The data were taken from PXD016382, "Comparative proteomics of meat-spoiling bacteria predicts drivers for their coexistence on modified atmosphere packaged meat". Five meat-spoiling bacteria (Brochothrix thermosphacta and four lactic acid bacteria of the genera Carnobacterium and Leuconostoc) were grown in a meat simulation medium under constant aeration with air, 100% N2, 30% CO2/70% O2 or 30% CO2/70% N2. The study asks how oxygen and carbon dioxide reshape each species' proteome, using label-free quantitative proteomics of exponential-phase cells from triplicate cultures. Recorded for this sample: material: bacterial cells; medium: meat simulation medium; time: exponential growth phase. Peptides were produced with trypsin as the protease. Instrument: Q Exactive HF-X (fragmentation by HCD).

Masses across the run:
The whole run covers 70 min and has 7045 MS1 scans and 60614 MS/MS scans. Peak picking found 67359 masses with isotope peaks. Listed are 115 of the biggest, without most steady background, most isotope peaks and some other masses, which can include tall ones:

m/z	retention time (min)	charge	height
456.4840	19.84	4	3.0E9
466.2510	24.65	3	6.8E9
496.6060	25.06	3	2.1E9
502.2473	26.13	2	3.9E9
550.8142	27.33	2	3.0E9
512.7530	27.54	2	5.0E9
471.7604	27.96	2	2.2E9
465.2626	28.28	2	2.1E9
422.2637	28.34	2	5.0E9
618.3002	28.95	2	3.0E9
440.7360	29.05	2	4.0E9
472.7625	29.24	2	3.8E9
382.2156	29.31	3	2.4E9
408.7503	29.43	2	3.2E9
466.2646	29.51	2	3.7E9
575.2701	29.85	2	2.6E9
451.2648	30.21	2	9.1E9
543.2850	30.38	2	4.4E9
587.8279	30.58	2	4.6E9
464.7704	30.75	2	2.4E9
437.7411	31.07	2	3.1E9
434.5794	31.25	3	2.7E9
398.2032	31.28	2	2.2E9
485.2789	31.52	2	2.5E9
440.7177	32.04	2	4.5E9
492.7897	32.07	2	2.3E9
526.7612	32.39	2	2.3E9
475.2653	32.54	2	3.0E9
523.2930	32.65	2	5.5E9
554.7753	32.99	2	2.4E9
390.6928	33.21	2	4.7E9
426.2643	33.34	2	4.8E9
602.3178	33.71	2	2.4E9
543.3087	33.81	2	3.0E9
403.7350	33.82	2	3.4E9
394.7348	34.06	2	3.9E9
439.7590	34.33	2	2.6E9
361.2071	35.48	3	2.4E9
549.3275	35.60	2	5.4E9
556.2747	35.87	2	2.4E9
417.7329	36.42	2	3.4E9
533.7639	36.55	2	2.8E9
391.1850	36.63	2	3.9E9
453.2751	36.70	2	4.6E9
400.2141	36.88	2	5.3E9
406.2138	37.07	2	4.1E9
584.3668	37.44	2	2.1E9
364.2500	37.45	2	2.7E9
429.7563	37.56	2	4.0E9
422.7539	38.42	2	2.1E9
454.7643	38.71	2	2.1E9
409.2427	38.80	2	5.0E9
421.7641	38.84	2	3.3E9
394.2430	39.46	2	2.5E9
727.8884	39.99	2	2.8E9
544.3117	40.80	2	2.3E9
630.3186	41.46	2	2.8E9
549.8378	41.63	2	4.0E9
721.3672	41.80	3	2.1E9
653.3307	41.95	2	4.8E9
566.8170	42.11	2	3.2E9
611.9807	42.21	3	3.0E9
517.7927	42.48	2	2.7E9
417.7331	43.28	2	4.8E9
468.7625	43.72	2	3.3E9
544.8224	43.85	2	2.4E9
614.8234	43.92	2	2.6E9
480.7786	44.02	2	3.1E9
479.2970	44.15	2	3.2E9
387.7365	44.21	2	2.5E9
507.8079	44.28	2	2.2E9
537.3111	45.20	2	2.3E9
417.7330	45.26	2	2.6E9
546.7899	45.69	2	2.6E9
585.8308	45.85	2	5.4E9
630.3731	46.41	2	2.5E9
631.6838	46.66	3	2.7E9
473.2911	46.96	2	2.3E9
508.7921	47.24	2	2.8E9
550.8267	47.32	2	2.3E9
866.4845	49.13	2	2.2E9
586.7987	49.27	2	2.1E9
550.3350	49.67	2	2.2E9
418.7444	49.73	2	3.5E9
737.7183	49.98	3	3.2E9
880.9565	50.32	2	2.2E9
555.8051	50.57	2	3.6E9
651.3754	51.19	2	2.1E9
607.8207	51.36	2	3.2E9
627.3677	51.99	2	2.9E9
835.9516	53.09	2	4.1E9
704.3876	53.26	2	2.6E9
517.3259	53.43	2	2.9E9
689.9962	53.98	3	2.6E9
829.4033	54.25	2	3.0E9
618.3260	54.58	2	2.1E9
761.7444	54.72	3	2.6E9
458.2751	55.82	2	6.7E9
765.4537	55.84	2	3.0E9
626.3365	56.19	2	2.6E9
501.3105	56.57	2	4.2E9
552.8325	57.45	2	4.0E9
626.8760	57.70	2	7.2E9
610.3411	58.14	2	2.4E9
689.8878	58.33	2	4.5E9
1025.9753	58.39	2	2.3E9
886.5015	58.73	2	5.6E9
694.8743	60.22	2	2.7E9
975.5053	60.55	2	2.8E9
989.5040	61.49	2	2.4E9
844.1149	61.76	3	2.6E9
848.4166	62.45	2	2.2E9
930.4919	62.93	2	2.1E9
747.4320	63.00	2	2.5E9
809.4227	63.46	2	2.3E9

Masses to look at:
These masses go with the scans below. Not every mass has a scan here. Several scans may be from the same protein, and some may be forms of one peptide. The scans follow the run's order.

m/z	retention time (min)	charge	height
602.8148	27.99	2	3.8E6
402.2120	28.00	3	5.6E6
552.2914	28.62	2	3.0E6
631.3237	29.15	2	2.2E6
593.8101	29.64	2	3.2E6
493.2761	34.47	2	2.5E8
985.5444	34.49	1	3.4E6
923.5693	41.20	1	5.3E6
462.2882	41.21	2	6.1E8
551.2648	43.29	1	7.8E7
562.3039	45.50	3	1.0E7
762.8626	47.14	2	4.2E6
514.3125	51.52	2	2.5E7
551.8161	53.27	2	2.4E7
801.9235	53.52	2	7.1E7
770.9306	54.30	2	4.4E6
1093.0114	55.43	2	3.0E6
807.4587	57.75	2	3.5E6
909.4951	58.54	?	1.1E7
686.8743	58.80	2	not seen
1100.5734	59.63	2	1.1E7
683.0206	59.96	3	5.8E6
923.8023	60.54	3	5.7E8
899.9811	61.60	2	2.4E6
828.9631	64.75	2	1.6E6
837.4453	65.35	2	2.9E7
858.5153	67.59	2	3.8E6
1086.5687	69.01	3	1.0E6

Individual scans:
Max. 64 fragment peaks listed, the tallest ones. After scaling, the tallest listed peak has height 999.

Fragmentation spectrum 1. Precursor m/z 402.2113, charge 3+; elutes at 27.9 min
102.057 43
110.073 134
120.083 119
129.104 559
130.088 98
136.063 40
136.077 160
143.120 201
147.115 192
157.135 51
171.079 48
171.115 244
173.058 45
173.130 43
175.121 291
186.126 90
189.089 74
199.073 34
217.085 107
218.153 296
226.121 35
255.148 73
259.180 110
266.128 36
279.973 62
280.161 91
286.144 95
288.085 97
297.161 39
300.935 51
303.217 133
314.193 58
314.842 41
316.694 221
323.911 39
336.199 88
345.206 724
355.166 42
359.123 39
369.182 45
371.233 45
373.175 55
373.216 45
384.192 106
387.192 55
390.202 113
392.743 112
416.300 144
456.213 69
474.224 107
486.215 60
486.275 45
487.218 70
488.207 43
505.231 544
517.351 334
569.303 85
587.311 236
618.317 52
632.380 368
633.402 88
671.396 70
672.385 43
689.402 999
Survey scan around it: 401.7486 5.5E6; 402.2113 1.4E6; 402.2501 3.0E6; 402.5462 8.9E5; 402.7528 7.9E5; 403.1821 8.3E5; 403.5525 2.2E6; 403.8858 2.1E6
Peak assignments: 147.115 -> y1 | 218.153 -> y2 | 390.202 -> y4 | 505.231 -> y5 | 618.317 -> y6 | 217.085 -> b2 | 474.224 -> b4 | 587.311 -> b5 | 129.104 -> y1-H2O | 130.088 -> y1-NH3 | 373.175 -> y4-NH3 | 487.218 -> y5-H2O | 488.207 -> y5-NH3 | 199.073 -> b2-H2O | 456.213 -> b4-H2O | 569.303 -> b5-H2O | 189.089 -> a2 | 286.144 -> internal-IDG | 288.085 -> internal-DGD | 359.123 -> internal-DGDA | 371.233 -> internal-KEL | 102.057 -> Imm-E
ID: TDKELIDGDAK
Certainty: very high, 99%

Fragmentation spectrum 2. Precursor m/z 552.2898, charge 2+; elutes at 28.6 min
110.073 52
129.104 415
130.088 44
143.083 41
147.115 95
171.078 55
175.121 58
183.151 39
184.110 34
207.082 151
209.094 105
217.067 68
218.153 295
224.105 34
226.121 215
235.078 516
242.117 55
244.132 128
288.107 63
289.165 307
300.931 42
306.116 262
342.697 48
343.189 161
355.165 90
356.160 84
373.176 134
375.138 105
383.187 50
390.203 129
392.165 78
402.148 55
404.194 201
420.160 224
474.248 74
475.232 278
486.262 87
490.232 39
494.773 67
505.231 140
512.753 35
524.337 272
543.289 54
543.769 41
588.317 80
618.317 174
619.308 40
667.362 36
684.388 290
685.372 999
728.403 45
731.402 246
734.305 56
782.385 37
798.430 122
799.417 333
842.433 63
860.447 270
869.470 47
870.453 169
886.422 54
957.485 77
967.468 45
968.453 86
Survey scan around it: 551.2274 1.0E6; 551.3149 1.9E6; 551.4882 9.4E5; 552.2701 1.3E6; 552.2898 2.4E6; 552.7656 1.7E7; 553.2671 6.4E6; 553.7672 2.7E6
Against scan 1, the neutral mass is about 101.05 Da lighter. The peaks in common include scan 1's y1, y2, y4, y5 and y6. Shifted by that mass: scan 1's b4 to 373.176 (b3 here), b5 to 486.262 (b4 here).
Peak assignments: 147.115 -> y1 | 218.153 -> y2 | 390.203 -> y4 | 505.231 -> y5 | 618.317 -> y6 | 731.402 -> y7 | 860.447 -> y8 | 494.773 -> y9++ | 244.132 -> b2 | 373.176 -> b3 | 486.262 -> b4 | 886.422 -> b8 | 129.104 -> y1-H2O | 130.088 -> y1-NH3 | 842.433 -> y8-H2O | 226.121 -> b2-H2O | 355.165 -> b3-H2O | 543.289 -> p-H2O++
ID: DKELIDGDAK
Certainty: very high, 99%

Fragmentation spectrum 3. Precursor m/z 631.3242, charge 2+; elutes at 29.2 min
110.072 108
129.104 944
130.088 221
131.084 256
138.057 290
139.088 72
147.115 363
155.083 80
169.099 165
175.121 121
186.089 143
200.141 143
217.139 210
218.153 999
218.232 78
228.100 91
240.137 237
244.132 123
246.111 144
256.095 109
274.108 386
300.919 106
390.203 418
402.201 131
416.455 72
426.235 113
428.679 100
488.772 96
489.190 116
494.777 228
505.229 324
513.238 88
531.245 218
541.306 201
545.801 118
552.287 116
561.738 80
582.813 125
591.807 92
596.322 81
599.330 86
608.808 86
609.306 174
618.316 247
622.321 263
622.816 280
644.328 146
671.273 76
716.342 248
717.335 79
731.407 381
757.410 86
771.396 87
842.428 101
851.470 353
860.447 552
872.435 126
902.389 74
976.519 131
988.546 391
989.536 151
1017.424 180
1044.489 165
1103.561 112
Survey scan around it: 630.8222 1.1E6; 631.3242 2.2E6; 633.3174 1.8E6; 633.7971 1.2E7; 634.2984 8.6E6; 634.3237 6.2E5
Against scan 1, the neutral mass is about 57.02 Da heavier. Shared peaks include that scan's y1, y2, y4, y5 and y6. Moved by the same mass: scan 1's b2 to 274.108, b4 to 531.245, b5 to 644.328.
Peak assignments: 147.115 -> y1 | 218.153 -> y2 | 390.203 -> y4 | 505.229 -> y5 | 618.316 -> y6 | 731.407 -> y7 | 860.447 -> y8 | 988.546 -> y9 | 494.777 -> y9++ | 1103.561 -> y10 | 552.287 -> y10++ | 274.108 -> b2 | 402.201 -> b3 | 531.245 -> b4 | 644.328 -> b5 | 757.410 -> b6 | 872.435 -> b7 | 1044.489 -> b9 | 129.104 -> y1-H2O | 130.088 -> y1-NH3 | 200.141 -> y2-H2O | 842.428 -> y8-H2O | 256.095 -> b2-H2O | 513.238 -> b4-H2O | 131.084 -> a1 | 246.111 -> a2 | 622.321 -> p-H2O++ | 622.816 -> p-NH3++ | 244.132 -> internal-DK
ID: (+57.02)-TDKELIDGDAK
Certainty: high, 85%
Alternative assignments: other - very low, 15%

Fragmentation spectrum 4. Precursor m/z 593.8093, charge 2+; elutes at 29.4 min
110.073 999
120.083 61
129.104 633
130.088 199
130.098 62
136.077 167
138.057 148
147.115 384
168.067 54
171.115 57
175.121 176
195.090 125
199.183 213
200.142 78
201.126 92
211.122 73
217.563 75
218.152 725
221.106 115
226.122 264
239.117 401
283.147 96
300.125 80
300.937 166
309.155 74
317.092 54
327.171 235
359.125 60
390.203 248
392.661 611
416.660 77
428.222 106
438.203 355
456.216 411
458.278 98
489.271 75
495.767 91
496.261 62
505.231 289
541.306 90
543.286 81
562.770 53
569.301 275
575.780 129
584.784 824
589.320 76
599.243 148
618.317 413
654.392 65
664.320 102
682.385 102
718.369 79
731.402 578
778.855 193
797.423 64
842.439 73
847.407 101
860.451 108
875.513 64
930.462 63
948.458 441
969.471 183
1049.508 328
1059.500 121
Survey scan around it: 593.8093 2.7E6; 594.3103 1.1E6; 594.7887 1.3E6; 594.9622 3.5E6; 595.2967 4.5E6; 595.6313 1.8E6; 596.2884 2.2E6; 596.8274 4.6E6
Relative to scan 1, the neutral mass is about 18.01 Da lighter. Shared peaks include that scan's y1, y2, y4, y5 and y6. Shifted by that mass: scan 1's b4 to 456.216, b5 to 569.301.
Peak assignments: 147.115 -> y1 | 218.152 -> y2 | 390.203 -> y4 | 505.231 -> y5 | 618.317 -> y6 | 731.402 -> y7 | 860.451 -> y8 | 543.286 -> y10++ | 327.171 -> b3 | 456.216 -> b4 | 569.301 -> b5 | 682.385 -> b6 | 969.471 -> b9 | 129.104 -> y1-H2O | 130.088 -> y1-NH3 | 200.142 -> y2-H2O | 201.126 -> y2-NH3 | 842.439 -> y8-H2O | 438.203 -> b4-H2O | 428.222 -> a4 | 541.306 -> a5 | 654.392 -> a6 | 359.125 -> internal-DGDA
ID: TD(-18.01)KELIDGDAK
Certainty: moderate, 80%
Alternative assignments: T(-18.01)DKELIDGDAK - very low, 10%
The doubt is over which residue is modified.

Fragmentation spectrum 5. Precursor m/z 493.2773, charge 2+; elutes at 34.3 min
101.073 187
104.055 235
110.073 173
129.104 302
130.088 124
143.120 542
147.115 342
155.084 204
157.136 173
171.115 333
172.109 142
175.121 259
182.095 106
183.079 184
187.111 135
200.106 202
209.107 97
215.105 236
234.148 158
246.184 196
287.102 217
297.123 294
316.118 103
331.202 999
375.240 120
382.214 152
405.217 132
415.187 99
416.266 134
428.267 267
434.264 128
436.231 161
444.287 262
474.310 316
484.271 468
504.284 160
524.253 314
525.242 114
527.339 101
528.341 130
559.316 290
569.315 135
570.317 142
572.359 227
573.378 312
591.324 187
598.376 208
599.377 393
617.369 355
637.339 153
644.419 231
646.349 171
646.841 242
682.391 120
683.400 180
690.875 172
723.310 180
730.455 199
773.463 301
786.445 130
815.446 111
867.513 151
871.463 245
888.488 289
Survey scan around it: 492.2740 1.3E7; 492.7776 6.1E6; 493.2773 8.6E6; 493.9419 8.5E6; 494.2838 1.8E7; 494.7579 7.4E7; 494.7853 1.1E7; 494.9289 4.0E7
Peak assignments: 147.115 -> y1 | 234.148 -> y2 | 331.202 -> y3 | 444.287 -> y4 | 786.445 -> y7 | 200.106 -> b2 | 129.104 -> y1-H2O | 130.088 -> y1-NH3 | 182.095 -> b2-H2O | 183.079 -> b2-NH3 | 297.123 -> b3-H2O | 524.253 -> b5-H2O | 525.242 -> b5-NH3 | 637.339 -> b6-H2O | 101.073 -> a1 | 172.109 -> a2 | 484.271 -> p-H2O++
ID: QADINIPSK
Certainty: very high, 99%
Probably co-isolated: DGNVAVPVGR [z=2] - 175.121 -> y1 | 287.102 -> b3 | 428.267 -> y4 | 527.339 -> y5 | 598.376 -> y6

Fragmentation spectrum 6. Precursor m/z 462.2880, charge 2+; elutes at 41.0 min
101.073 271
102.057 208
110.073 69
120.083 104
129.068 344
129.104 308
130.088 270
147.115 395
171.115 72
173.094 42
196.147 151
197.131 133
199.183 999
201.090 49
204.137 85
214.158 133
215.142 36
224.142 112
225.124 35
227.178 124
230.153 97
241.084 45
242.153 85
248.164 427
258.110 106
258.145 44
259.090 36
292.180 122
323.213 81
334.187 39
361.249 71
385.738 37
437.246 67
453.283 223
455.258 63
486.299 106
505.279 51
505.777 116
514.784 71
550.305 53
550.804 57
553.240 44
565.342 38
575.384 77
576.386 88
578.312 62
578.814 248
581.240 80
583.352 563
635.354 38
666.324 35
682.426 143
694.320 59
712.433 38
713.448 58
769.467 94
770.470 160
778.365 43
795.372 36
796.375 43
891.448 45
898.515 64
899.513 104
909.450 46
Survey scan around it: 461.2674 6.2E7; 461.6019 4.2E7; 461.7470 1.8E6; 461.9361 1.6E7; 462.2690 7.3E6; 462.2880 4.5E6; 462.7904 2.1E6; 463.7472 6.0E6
Peak assignments: 147.115 -> y1 | 486.299 -> y4 | 583.352 -> y5 | 292.180 -> y5++ | 682.426 -> y6 | 242.153 -> b2 | 129.104 -> y1-H2O | 130.088 -> y1-NH3 | 258.145 -> y2-H2O | 565.342 -> y5-H2O | 224.142 -> b2-H2O | 225.124 -> b2-NH3 | 323.213 -> b3-H2O | 101.073 -> a1 | 214.158 -> a2 | 453.283 -> p-H2O++ | 437.246 -> internal-PPLE | 102.057 -> Imm-E
ID: QIVPPLEK
Certainty: very high, 99%
Probably co-isolated: LIGAEEGHITLTK [z=3] - 227.178 -> b2 | 248.164 -> y2 | 361.249 -> y3 | 575.384 -> y5 | 769.467 -> y7 | 898.515 -> y8

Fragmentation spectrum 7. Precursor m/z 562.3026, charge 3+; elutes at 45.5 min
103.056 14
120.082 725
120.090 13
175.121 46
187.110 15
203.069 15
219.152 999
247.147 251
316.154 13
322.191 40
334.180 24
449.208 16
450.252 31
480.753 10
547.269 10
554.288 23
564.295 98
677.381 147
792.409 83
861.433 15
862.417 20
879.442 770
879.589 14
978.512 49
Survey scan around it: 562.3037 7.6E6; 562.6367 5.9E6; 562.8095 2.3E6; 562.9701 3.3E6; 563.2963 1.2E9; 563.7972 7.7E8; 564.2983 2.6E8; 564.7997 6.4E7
Peak assignments: none made
ID: not identified

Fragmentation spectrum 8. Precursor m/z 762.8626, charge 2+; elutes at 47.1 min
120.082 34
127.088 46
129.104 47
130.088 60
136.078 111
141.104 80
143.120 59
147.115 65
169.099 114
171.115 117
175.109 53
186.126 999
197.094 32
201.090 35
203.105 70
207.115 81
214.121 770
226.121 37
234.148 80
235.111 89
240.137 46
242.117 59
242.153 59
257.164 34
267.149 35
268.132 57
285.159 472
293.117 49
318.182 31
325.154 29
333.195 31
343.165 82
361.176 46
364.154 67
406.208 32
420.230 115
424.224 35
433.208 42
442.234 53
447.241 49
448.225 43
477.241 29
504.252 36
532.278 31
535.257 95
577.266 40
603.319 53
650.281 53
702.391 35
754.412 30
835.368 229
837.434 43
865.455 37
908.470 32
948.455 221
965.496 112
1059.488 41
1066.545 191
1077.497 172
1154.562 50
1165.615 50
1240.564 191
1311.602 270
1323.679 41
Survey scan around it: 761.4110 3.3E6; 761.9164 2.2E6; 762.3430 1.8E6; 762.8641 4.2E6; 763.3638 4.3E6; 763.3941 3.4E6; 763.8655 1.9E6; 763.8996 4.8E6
Peak assignments: 147.115 -> y1 | 234.148 -> y2 | 420.230 -> y3 | 535.257 -> y4 | 650.281 -> y5 | 835.368 -> y7 | 948.455 -> y8 | 1077.497 -> y9 | 1240.564 -> y10 | 1311.602 -> y11 | 214.121 -> b2 | 285.159 -> b3 | 448.225 -> b4 | 577.266 -> b5 | 129.104 -> y1-H2O | 130.088 -> y1-NH3 | 1059.488 -> y9-H2O | 197.094 -> b2-NH3 | 267.149 -> b3-H2O | 268.132 -> b3-NH3 | 186.126 -> a2 | 257.164 -> a3 | 207.115 -> internal-AY-CO | 235.111 -> internal-AY | 293.117 -> internal-YE | 364.154 -> internal-AYE | 477.241 -> internal-AYEL | 136.078 -> Imm-Y
ID: NVAYELANDDWSK
Certainty: very high, 99%
Probably co-isolated: VAAEGMTYVAVDGNK [z=2] - 171.115 -> b2 | 242.153 -> b3 | 318.182 -> y3 | 433.208 -> y4 | 532.278 -> y5 | 603.319 -> y6 | 702.391 -> y7 | 865.455 -> y8 | 1154.562 -> y11

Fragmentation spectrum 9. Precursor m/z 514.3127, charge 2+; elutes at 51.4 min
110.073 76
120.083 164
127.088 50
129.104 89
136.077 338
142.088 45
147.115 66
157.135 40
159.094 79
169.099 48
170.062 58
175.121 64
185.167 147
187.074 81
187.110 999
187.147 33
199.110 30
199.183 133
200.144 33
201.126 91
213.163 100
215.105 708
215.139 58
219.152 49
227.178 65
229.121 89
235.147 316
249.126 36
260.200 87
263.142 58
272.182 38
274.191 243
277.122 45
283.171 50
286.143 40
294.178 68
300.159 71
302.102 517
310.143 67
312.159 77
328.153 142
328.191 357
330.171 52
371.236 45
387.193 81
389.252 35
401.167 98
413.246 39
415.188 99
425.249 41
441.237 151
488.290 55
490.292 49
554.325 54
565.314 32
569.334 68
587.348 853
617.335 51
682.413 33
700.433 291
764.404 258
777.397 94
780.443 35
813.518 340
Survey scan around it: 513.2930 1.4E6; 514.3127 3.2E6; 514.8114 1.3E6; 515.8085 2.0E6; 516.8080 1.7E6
Peak assignments: 147.115 -> y1 | 260.200 -> y2 | 490.292 -> y4 | 587.348 -> y5 | 294.178 -> y5++ | 700.433 -> y6 | 813.518 -> y7 | 215.105 -> b2 | 328.191 -> b3 | 129.104 -> y1-H2O | 371.236 -> y3-H2O | 569.334 -> y5-H2O | 187.110 -> a2 | 185.167 -> internal-VL-CO | 199.110 -> internal-PT | 199.183 -> internal-LL-CO | 213.163 -> internal-VL | 227.178 -> internal-LL | 310.143 -> internal-PTE-H2O | 328.153 -> internal-PTE | 441.237 -> internal-LPTE
ID: DVLLPTELK
Certainty: very high, 99%

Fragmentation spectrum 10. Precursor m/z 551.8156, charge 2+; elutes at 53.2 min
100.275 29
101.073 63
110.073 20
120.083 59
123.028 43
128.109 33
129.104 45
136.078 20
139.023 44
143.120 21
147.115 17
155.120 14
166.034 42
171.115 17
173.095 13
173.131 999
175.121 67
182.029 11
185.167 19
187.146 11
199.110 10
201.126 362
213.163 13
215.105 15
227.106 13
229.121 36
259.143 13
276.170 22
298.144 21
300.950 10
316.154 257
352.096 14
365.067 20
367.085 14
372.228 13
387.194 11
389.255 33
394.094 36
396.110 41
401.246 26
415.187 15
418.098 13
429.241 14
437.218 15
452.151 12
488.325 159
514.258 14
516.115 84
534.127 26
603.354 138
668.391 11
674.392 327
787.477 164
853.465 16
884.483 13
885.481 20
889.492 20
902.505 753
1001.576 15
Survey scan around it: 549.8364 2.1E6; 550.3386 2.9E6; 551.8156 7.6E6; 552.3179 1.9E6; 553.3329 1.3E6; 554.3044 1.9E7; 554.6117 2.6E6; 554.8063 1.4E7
Peak assignments: 175.121 -> y1 | 276.170 -> y2 | 389.255 -> y3 | 488.325 -> y4 | 603.354 -> y5 | 674.392 -> y6 | 787.477 -> y7 | 902.505 -> y8 | 1001.576 -> y9 | 201.126 -> b2 | 316.154 -> b3 | 429.241 -> b4 | 259.143 -> y2-NH3 | 372.228 -> y3-NH3 | 885.481 -> y8-NH3 | 298.144 -> b3-H2O | 173.131 -> a2 | 401.246 -> a4 | 185.167 -> internal-VL-CO | 213.163 -> internal-VL | 215.105 -> internal-VD | 229.121 -> internal-DI | 415.187 -> internal-DIAD
ID: TVDIADVLTR
Certainty: very high, 99%

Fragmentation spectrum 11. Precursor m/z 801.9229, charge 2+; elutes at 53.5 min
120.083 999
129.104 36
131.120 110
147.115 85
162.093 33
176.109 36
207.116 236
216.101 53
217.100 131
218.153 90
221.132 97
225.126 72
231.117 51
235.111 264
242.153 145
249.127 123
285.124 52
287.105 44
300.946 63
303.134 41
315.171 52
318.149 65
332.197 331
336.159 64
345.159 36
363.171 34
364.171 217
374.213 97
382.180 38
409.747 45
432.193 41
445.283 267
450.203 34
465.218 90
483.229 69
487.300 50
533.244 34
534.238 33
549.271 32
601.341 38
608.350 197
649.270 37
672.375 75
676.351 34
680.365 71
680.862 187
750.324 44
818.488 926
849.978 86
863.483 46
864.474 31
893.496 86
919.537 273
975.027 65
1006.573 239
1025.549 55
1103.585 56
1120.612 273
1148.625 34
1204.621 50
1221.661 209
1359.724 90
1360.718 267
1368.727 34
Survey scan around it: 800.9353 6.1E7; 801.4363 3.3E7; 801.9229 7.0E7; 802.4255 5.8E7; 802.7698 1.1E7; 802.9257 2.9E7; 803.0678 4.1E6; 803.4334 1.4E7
Peak assignments: 147.115 -> y1 | 218.153 -> y2 | 332.197 -> y3 | 445.283 -> y4 | 608.350 -> y5 | 818.488 -> y7 | 409.747 -> y7++ | 919.537 -> y8 | 1006.573 -> y9 | 1120.612 -> y10 | 1221.661 -> y11 | 1368.727 -> y12 | 235.111 -> b2 | 382.180 -> b3 | 483.229 -> b4 | 129.104 -> y1-H2O | 315.171 -> y3-NH3 | 1103.585 -> y10-NH3 | 676.351 -> y12-NH3++ | 217.100 -> b2-H2O | 364.171 -> b3-H2O | 465.218 -> b4-H2O | 207.116 -> a2 | 216.101 -> internal-TN | 221.132 -> internal-FT-CO | 231.117 -> internal-FT-H2O | 249.127 -> internal-FT | 285.124 -> internal-TNS-H2O | 303.134 -> internal-TNS | 318.149 -> internal-SFT-H2O | 336.159 -> internal-SFT | 345.159 -> internal-FTN-H2O | 363.171 -> internal-FTN | 374.213 -> internal-PLY | 450.203 -> internal-SFTN | 487.300 -> internal-PLYI | 601.341 -> internal-PLYIN | 120.083 -> Imm-F
ID: FSFTNSTPLYINAK
Certainty: very high, 99%

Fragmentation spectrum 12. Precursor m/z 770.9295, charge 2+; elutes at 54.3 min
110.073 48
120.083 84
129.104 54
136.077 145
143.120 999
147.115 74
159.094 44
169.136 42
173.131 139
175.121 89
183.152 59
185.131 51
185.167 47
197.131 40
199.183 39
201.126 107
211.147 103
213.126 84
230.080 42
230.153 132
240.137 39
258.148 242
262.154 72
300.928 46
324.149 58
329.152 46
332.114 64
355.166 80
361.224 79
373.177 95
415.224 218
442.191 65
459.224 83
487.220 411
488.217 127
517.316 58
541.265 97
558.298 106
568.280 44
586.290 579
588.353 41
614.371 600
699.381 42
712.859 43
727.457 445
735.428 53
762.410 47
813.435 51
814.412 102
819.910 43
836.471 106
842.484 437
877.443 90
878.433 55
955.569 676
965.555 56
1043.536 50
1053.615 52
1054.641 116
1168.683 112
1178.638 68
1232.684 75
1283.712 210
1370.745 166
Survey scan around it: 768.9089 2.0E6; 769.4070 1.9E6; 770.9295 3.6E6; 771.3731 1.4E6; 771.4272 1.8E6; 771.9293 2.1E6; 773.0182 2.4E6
Peak assignments: 175.121 -> y1 | 262.154 -> y2 | 361.224 -> y3 | 517.316 -> y5 | 614.371 -> y6 | 727.457 -> y7 | 842.484 -> y8 | 955.569 -> y9 | 1054.641 -> y10 | 1168.683 -> y11 | 1283.712 -> y12 | 1370.745 -> y13 | 258.148 -> b2 | 373.177 -> b3 | 487.220 -> b4 | 586.290 -> b5 | 699.381 -> b6 | 814.412 -> b7 | 240.137 -> b2-H2O | 355.166 -> b3-H2O | 568.280 -> b5-H2O | 143.120 -> a1 | 230.153 -> a2 | 459.224 -> a4 | 558.298 -> a5 | 762.410 -> p-NH3++ | 183.152 -> internal-LP-CO | 211.147 -> internal-LP | 230.080 -> internal-DN | 329.152 -> internal-DNV
ID: (+57.02)-ISDNVIDLPGVVSR
Certainty: high, 85%
Alternative assignments: other - very low, 15%

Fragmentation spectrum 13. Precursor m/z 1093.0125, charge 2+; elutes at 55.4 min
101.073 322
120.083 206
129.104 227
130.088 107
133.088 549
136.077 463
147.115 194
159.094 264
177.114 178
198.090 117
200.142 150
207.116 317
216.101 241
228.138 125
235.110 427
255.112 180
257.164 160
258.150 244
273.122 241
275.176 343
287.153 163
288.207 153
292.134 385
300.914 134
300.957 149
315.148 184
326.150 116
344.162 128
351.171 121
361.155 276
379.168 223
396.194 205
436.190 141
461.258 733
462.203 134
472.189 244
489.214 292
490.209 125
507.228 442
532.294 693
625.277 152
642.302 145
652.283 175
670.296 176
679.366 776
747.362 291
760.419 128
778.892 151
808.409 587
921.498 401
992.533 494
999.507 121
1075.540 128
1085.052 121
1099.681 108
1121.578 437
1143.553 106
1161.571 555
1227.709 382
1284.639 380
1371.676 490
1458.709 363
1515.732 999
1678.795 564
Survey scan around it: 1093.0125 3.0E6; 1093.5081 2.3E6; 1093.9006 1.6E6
Peak assignments: 147.115 -> y1 | 275.176 -> y2 | 461.258 -> y3 | 532.294 -> y4 | 679.366 -> y5 | 808.409 -> y6 | 921.498 -> y7 | 992.533 -> y8 | 1121.578 -> y9 | 1284.639 -> y10 | 1371.676 -> y11 | 1458.709 -> y12 | 1515.732 -> y13 | 1678.795 -> y14 | 235.110 -> b2 | 292.134 -> b3 | 379.168 -> b4 | 507.228 -> b5 | 670.296 -> b6 | 129.104 -> y1-H2O | 130.088 -> y1-NH3 | 257.164 -> y2-H2O | 258.150 -> y2-NH3 | 361.155 -> b4-H2O | 489.214 -> b5-H2O | 652.283 -> b6-H2O | 207.116 -> a2 | 351.171 -> a4 | 642.302 -> a6 | 198.090 -> internal-SQ-H2O | 216.101 -> internal-SQ | 255.112 -> internal-GSQ-H2O | 273.122 -> internal-GSQ | 287.153 -> internal-WQ-CO | 315.148 -> internal-WQ | 344.162 -> internal-AGSQ | 436.190 -> internal-GSQY | 101.073 -> Imm-Q | 120.083 -> Imm-F | 136.077 -> Imm-Y | 159.094 -> Imm-W
ID: YAGSQYGSSYEALEFAWQK
Certainty: very high, 99%

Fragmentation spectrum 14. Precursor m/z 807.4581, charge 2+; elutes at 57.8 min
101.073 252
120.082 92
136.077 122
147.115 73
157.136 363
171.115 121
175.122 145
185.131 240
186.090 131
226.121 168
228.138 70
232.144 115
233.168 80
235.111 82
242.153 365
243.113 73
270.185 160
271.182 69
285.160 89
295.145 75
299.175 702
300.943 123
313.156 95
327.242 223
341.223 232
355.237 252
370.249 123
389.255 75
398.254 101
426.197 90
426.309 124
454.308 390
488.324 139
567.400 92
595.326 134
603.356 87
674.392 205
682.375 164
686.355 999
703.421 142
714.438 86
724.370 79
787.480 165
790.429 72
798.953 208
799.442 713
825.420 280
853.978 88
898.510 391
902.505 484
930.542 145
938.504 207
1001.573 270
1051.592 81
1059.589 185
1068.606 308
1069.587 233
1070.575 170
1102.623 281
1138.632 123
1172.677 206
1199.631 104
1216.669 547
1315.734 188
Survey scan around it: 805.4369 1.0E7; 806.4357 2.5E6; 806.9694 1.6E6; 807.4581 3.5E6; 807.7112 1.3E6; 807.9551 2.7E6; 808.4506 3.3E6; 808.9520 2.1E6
Compared with scan 10, this peptide measures about 511.28 Da heavier. The peaks in common include scan 10's y1, y3, y4, y5, y6, y7, y8 and y9.
Peak assignments: 175.122 -> y1 | 389.255 -> y3 | 488.324 -> y4 | 603.356 -> y5 | 674.392 -> y6 | 787.480 -> y7 | 902.505 -> y8 | 1001.573 -> y9 | 1102.623 -> y10 | 1216.669 -> y11 | 1315.734 -> y12 | 171.115 -> b2 | 299.175 -> b3 | 1199.631 -> y11-NH3 | 595.326 -> b6-H2O | 271.182 -> a3 | 798.953 -> p-NH3++ | 285.160 -> internal-GQV | 101.073 -> Imm-Q
ID: IGQVNTVDIADVLTR
Certainty: very high, 99%

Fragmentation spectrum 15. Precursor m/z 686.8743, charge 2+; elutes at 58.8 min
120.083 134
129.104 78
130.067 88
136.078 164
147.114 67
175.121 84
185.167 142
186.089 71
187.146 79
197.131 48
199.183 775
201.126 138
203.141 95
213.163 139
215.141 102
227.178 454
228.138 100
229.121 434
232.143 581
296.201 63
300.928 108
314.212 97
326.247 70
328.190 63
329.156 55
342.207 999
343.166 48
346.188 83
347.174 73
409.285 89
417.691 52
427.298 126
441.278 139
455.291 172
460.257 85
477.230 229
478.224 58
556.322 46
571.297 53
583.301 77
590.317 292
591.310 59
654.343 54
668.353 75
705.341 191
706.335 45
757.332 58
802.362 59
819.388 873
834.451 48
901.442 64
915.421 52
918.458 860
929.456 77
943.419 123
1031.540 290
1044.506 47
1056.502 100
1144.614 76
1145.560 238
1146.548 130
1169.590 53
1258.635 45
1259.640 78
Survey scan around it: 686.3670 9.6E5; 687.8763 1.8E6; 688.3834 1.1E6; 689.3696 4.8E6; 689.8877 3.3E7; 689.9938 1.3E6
Peak assignments: 175.121 -> y1 | 232.143 -> y2 | 346.188 -> y3 | 477.230 -> y4 | 590.317 -> y5 | 705.341 -> y6 | 819.388 -> y7 | 918.458 -> y8 | 1031.540 -> y9 | 229.121 -> b2 | 342.207 -> b3 | 455.291 -> b4 | 802.362 -> y7-NH3 | 201.126 -> a2 | 314.212 -> a3 | 427.298 -> a4 | 185.167 -> internal-LV-CO | 199.183 -> internal-LL-CO | 213.163 -> internal-LV | 227.178 -> internal-LL | 326.247 -> internal-LLV | 343.166 -> internal-NDI | 441.278 -> internal-DLLV
ID: LDLLVNDIMNGR
Certainty: very high, 99%

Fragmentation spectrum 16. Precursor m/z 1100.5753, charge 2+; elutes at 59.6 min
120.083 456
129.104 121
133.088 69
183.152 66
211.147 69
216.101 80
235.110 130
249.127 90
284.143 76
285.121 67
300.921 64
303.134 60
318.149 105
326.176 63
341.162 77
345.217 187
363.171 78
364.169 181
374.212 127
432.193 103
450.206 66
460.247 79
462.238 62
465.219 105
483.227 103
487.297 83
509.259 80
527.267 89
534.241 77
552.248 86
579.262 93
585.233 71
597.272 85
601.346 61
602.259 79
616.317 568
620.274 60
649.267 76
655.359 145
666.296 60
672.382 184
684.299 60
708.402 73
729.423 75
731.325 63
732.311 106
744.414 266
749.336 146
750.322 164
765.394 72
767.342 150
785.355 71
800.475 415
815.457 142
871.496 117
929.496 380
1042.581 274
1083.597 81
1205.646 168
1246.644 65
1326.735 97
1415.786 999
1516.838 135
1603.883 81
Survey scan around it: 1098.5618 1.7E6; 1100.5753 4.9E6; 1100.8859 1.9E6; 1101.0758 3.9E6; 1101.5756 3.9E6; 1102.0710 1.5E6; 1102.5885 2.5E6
Compared with scan 11, this peptide measures about 597.30 Da heavier. Recurring here: scan 11's b2 and b4. Moved by the same mass: scan 11's y1 to 744.414 (y7 here), y2 to 815.457 (y8 here), y3 to 929.496 (y9 here), y4 to 1042.581 (y10 here), y5 to 1205.646 (y11 here).
Peak assignments: 616.317 -> y6 | 744.414 -> y7 | 815.457 -> y8 | 929.496 -> y9 | 1042.581 -> y10 | 1205.646 -> y11 | 1415.786 -> y13 | 708.402 -> y13++ | 1516.838 -> y14 | 1603.883 -> y15 | 235.110 -> b2 | 483.227 -> b4 | 597.272 -> b5 | 785.355 -> b7 | 364.169 -> b3-H2O | 465.219 -> b4-H2O | 579.262 -> b5-H2O | 666.296 -> b6-H2O | 767.342 -> b7-H2O | 183.152 -> internal-PL-CO | 211.147 -> internal-PL | 216.101 -> internal-TN | 249.127 -> internal-FT | 284.143 -> internal-PW | 285.121 -> internal-TNS-H2O | 303.134 -> internal-TNS | 341.162 -> internal-PWG | 363.171 -> internal-FTN | 374.212 -> internal-PLY | 450.206 -> internal-SFTN | 462.238 -> internal-YINA | 487.297 -> internal-PLYI | 527.267 -> internal-PWGSV | 601.346 -> internal-PLYIN | 672.382 -> internal-PLYINA | 120.083 -> Imm-F
ID: FSFTNSTPLYINAKPWGSVA
Certainty: very high, 99%

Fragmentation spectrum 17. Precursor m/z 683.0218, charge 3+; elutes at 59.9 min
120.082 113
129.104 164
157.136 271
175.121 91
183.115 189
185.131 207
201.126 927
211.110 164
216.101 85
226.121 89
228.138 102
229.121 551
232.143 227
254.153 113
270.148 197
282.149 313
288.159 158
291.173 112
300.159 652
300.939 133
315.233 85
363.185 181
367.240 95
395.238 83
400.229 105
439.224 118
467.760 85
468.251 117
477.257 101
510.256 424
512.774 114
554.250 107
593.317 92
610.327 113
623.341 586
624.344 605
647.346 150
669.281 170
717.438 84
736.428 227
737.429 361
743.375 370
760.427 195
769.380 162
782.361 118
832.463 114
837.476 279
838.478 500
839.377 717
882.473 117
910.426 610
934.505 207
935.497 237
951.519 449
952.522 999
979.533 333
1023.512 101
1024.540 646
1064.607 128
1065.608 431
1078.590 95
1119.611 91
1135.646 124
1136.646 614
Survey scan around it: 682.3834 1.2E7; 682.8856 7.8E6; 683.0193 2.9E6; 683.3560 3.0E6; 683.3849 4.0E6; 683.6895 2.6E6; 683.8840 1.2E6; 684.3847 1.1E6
Peak assignments: 439.224 -> y3 | 554.250 -> y4 | 669.281 -> y5 | 782.361 -> y6 | 910.426 -> y8 | 1023.512 -> y9 | 769.380 -> b7 | 882.473 -> b8 | 477.257 -> b9++ | 1024.540 -> b10 | 512.774 -> b10++ | 129.104 -> y1-H2O | 211.110 -> y3-H2O++ | 226.121 -> b2-H2O | 254.153 -> b5-H2O++ | 935.497 -> b9-H2O | 468.251 -> b9-H2O++ | 1119.611 -> b11-H2O | 624.344 -> b13-H2O++ | 300.159 -> internal-DLA
ID: DKPALEDLAAIAGLDDYEK
Certainty: very high, 99%

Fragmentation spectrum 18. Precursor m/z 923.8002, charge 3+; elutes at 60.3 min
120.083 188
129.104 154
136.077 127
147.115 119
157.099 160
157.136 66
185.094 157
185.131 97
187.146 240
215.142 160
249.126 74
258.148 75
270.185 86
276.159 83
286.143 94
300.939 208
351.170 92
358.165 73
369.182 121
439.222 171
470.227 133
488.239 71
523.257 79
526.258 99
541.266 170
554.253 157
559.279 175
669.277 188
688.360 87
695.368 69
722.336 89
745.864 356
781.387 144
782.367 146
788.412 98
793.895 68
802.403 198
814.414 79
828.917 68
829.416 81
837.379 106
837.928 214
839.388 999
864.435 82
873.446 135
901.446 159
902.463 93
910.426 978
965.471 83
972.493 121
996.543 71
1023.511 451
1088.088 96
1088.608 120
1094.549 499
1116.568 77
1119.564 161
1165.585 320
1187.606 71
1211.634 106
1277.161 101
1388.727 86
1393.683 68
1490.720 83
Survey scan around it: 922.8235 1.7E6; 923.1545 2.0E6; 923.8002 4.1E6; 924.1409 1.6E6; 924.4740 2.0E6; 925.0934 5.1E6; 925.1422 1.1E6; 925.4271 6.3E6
Peak assignments: 147.115 -> y1 | 276.159 -> y2 | 439.222 -> y3 | 554.253 -> y4 | 669.277 -> y5 | 782.367 -> y6 | 839.388 -> y7 | 910.426 -> y8 | 1023.511 -> y9 | 1094.549 -> y10 | 1165.585 -> y11 | 1393.683 -> y13 | 902.463 -> y17++ | 185.094 -> b2 | 286.143 -> b3 | 488.239 -> b5 | 559.279 -> b6 | 722.336 -> b7 | 837.379 -> b8 | 965.471 -> b9 | 1490.720 -> b14 | 745.864 -> b14++ | 802.403 -> b15++ | 837.928 -> b16++ | 873.446 -> b17++ | 129.104 -> y1-H2O | 369.182 -> b4-H2O | 470.227 -> b5-H2O | 541.266 -> b6-H2O | 523.257 -> b10-NH3++ | 793.895 -> b15-NH3++ | 828.917 -> b16-H2O++ | 829.416 -> b16-NH3++ | 864.435 -> b17-H2O++ | 157.099 -> a2 | 258.148 -> a3 | 157.136 -> internal-AL-CO | 185.131 -> internal-AL | 358.165 -> internal-LED | 526.258 -> internal-PALED | 136.077 -> Imm-Y
ID: SPTTTAYDKPALEDLAAIAGLDDYEK via the M+1 peak
Certainty: very high, 99%

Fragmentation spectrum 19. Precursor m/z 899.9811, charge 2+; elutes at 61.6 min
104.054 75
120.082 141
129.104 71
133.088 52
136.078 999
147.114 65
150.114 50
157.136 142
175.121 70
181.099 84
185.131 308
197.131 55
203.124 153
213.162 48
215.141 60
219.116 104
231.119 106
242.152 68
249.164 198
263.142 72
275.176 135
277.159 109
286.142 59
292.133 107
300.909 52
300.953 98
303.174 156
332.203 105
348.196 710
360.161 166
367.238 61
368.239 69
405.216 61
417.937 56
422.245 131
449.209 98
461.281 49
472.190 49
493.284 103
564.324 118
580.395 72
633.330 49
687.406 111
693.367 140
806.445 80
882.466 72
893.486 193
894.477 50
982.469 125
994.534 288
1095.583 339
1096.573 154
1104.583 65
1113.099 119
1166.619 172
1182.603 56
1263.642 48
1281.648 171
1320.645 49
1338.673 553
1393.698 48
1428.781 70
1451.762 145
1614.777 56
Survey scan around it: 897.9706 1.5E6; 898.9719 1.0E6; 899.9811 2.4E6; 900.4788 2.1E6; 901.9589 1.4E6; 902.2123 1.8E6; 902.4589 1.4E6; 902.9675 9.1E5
Peak assignments: 147.114 -> y1 | 275.176 -> y3 | 422.245 -> y4 | 493.284 -> y5 | 564.324 -> y6 | 693.367 -> y7 | 806.445 -> y8 | 893.486 -> y9 | 994.534 -> y10 | 1095.583 -> y11 | 1166.619 -> y12 | 1281.648 -> y13 | 1338.673 -> y14 | 1451.762 -> y15 | 185.131 -> b2 | 348.196 -> b3 | 461.281 -> b4 | 633.330 -> b6 | 129.104 -> y1-H2O | 405.216 -> y4-NH3 | 1263.642 -> y13-H2O | 157.136 -> a2 | 219.116 -> internal-AF | 249.164 -> internal-LY-CO | 277.159 -> internal-LY | 286.142 -> internal-LGD | 449.209 -> internal-YLGD | 120.082 -> Imm-F | 136.078 -> Imm-Y
ID: ALYLGDATTSIEAAFGAK
Certainty: very high, 99%

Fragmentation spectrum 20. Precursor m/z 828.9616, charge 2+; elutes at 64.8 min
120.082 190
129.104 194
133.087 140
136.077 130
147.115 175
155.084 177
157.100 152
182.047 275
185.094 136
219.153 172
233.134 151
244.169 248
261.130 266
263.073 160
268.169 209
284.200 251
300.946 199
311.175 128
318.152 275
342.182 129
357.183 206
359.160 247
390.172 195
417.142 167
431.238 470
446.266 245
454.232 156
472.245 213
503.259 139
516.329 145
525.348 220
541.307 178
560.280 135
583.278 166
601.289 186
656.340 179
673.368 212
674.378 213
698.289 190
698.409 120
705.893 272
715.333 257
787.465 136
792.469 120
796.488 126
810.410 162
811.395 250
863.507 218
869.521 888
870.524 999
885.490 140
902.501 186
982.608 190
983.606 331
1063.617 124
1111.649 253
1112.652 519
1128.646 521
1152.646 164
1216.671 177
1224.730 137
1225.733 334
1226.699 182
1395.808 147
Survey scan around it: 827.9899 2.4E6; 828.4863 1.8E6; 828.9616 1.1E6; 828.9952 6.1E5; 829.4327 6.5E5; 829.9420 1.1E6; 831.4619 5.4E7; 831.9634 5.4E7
Peak assignments: 147.115 -> y1 | 792.469 -> y7 | 863.507 -> y8 | 1063.617 -> y10 | 1226.699 -> y11 | 705.893 -> y13++ | 431.238 -> b4 | 129.104 -> y1-H2O | 219.153 -> a2 | 120.082 -> Imm-F | 136.077 -> Imm-Y
ID: FVPSYSIASFVQAIK
Certainty: high, 85%
Alternative assignments: other - very low, 15%

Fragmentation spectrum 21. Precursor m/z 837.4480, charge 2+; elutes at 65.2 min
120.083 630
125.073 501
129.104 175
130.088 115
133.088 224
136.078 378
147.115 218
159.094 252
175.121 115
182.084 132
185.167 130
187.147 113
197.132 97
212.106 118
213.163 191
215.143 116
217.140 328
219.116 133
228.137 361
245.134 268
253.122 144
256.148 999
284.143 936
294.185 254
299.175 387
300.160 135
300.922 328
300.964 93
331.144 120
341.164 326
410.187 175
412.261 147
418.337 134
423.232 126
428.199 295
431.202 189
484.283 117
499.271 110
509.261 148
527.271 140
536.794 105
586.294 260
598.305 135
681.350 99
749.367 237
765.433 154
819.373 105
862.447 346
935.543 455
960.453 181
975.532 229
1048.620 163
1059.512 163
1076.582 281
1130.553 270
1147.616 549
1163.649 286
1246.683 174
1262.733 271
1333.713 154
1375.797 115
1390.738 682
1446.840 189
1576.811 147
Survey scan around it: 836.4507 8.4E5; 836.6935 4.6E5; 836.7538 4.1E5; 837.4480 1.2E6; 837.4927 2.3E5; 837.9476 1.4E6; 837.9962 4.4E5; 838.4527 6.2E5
Peak assignments: 147.115 -> y1 | 294.185 -> y2 | 423.232 -> y3 | 586.294 -> y4 | 749.367 -> y5 | 862.447 -> y6 | 975.532 -> y7 | 1076.582 -> y8 | 1147.616 -> y9 | 1246.683 -> y10 | 1333.713 -> y11 | 1390.738 -> y12 | 1576.811 -> y13 | 284.143 -> b2 | 341.164 -> b3 | 428.199 -> b4 | 527.271 -> b5 | 598.305 -> b6 | 129.104 -> y1-H2O | 130.088 -> y1-NH3 | 410.187 -> b4-H2O | 509.261 -> b5-H2O | 681.350 -> b7-H2O | 256.148 -> a2 | 499.271 -> a5 | 187.147 -> internal-TI-CO | 197.132 -> internal-TI-H2O | 215.143 -> internal-TI | 331.144 -> internal-WGS | 120.083 -> Imm-F | 136.078 -> Imm-Y | 159.094 -> Imm-W
ID: PWGSVATILYYEFK
Certainty: very high, 99%

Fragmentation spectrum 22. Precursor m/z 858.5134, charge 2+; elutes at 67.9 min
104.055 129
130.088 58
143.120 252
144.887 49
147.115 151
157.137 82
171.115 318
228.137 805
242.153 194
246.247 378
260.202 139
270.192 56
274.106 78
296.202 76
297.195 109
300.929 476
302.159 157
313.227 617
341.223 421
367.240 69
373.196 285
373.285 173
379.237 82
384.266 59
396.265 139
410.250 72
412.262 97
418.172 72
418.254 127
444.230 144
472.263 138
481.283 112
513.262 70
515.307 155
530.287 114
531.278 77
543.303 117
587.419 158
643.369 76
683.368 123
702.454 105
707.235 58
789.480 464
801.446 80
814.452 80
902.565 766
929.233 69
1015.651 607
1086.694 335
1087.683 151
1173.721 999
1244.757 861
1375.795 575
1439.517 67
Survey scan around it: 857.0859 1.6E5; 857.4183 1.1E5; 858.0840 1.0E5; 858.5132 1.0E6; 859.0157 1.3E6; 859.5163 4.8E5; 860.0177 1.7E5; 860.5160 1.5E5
Peak assignments: 147.115 -> y1 | 260.202 -> y2 | 373.285 -> y3 | 587.419 -> y5 | 702.454 -> y6 | 789.480 -> y7 | 902.565 -> y8 | 1015.651 -> y9 | 1086.694 -> y10 | 1173.721 -> y11 | 1244.757 -> y12 | 1375.795 -> y13 | 171.115 -> b2 | 228.137 -> b3 | 341.223 -> b4 | 472.263 -> b5 | 543.303 -> b6 | 814.452 -> b9 | 130.088 -> y1-NH3 | 683.368 -> b8-H2O | 143.120 -> a2 | 313.227 -> a4 | 515.307 -> a6 | 242.153 -> internal-AGL | 302.159 -> internal-GLM | 373.196 -> internal-AGLM | 104.055 -> Imm-M
ID: VAGLMASAIISDTLLLK
Certainty: very high, 99%

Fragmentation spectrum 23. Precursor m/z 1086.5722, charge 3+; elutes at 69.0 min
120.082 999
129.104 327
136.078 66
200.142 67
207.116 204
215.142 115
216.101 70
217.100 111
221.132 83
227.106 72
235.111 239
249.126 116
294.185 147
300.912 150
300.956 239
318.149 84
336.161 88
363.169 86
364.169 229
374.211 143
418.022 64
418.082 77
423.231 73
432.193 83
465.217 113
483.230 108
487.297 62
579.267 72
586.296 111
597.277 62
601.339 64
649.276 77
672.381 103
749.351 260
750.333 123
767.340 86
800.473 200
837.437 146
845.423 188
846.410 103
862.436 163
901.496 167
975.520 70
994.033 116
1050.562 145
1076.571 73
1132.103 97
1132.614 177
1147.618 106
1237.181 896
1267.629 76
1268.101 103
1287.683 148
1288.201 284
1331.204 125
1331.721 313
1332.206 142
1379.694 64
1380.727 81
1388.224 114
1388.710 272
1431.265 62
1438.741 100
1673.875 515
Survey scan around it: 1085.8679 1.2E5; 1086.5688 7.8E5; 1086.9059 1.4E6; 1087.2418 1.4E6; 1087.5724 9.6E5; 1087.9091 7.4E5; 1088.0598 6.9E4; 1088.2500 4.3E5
Compared with scan 16, this peptide measures about 1057.56 Da heavier. Recurring here: that scan's b2, b4 and b5. Shifted by that mass, divided by the ion's charge: that scan's y6 to 1673.875 (y14 here), y13++ to 1237.181 (y21++ here).
Peak assignments: 294.185 -> y2 | 423.231 -> y3 | 586.296 -> y4 | 749.351 -> y5 | 862.436 -> y6 | 975.520 -> y7 | 1076.571 -> y8 | 1147.618 -> y9 | 1673.875 -> y14 | 837.437 -> y14++ | 901.496 -> y15++ | 994.033 -> y17++ | 1050.562 -> y18++ | 1132.103 -> y19++ | 1237.181 -> y21++ | 1287.683 -> y22++ | 1331.204 -> y23++ | 1388.224 -> y24++ | 1438.741 -> y25++ | 235.111 -> b2 | 483.230 -> b4 | 597.277 -> b5 | 129.104 -> y1-H2O | 845.423 -> y6-NH3 | 1379.694 -> y24-NH3++ | 217.100 -> b2-H2O | 364.169 -> b3-H2O | 465.217 -> b4-H2O | 579.267 -> b5-H2O | 767.340 -> b7-H2O | 207.116 -> a2 | 200.142 -> internal-AK | 215.142 -> internal-TI | 216.101 -> internal-TN | 221.132 -> internal-FT-CO | 249.126 -> internal-FT | 318.149 -> internal-SFT-H2O | 336.161 -> internal-SFT | 363.169 -> internal-FTN | 374.211 -> internal-PLY | 487.297 -> internal-PLYI | 601.339 -> internal-PLYIN | 672.381 -> internal-PLYINA | 120.082 -> Imm-F | 136.078 -> Imm-Y | 1132.614 -> y19++ isotope
ID: FSFTNSTPLYINAKPWGSVATILYYEFK
Certainty: very high, 99%

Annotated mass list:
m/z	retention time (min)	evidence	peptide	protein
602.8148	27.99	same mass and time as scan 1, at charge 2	TDKELIDGDAK	inorganic diphosphatase (A0A9Q3XUY3)
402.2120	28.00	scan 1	TDKELIDGDAK	inorganic diphosphatase (A0A9Q3XUY3)
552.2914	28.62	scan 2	DKELIDGDAK	inorganic diphosphatase (A0A9Q3XUY3)
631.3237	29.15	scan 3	(+57.02)-TDKELIDGDAK	inorganic diphosphatase (A0A9Q3XUY3)
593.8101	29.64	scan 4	TD(-18.01)KELIDGDAK (site uncertain)	inorganic diphosphatase (A0A9Q3XUY3)
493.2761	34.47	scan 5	QADINIPSK	a variant or close relative of inorganic diphosphatase (A0A9Q3XUY3)
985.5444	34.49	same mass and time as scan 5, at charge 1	QADINIPSK	a variant or close relative of inorganic diphosphatase (A0A9Q3XUY3)
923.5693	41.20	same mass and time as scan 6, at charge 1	QIVPPLEK	inorganic diphosphatase (A0A9Q3XUY3)
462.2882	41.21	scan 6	QIVPPLEK	inorganic diphosphatase (A0A9Q3XUY3)
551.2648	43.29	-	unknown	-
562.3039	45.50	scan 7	unknown	-
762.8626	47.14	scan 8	NVAYELANDDWSK	AAA family ATPase (A0A9Q3SW21)
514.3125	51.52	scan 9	DVLLPTELK	AAA family ATPase (A0A9Q3SW21)
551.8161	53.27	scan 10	TVDIADVLTR	inorganic diphosphatase (A0A9Q3XUY3)
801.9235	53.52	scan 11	FSFTNSTPLYINAK	inorganic diphosphatase (A0A9Q3XUY3)
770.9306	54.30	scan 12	(+57.02)-ISDNVIDLPGVVSR	inorganic diphosphatase (A0A9Q3XUY3)
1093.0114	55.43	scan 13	YAGSQYGSSYEALEFAWQK	a variant or close relative of AAA family ATPase (A0A9Q3SW21)
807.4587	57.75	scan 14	IGQVNTVDIADVLTR	inorganic diphosphatase (A0A9Q3XUY3)
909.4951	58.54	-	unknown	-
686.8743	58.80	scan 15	LDLLVNDIMNGR	AAA family ATPase (A0A9Q3SW21)
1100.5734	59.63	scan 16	FSFTNSTPLYINAKPWGSVA	inorganic diphosphatase (A0A9Q3XUY3)
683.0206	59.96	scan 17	DKPALEDLAAIAGLDDYEK	inorganic diphosphatase (A0A9Q3XUY3)
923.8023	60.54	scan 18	SPTTTAYDKPALEDLAAIAGLDDYEK via the M+1 peak	inorganic diphosphatase (A0A9Q3XUY3)
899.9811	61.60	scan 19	ALYLGDATTSIEAAFGAK	inorganic diphosphatase (A0A9Q3XUY3)
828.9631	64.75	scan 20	FVPSYSIASFVQAIK	gndA
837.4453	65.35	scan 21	PWGSVATILYYEFK	inorganic diphosphatase (A0A9Q3XUY3)
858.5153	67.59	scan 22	VAGLMASAIISDTLLLK	inorganic diphosphatase (A0A9Q3XUY3)
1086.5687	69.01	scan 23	FSFTNSTPLYINAKPWGSVATILYYEFK	inorganic diphosphatase (A0A9Q3XUY3)

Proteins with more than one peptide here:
- Scans 1, 2, 3, 4, 5, 6, 10, 11, 12, 14, 16, 17, 18, 19, 21, 22 and 23: 15 peptides of inorganic diphosphatase (C122C_0319, A0A9Q3XUY3) or of its close relatives.
- Scans 8, 9, 13 and 15: 4 peptides of AAA family ATPase (C122C_0185, A0A9Q3SW21) or of its close relatives.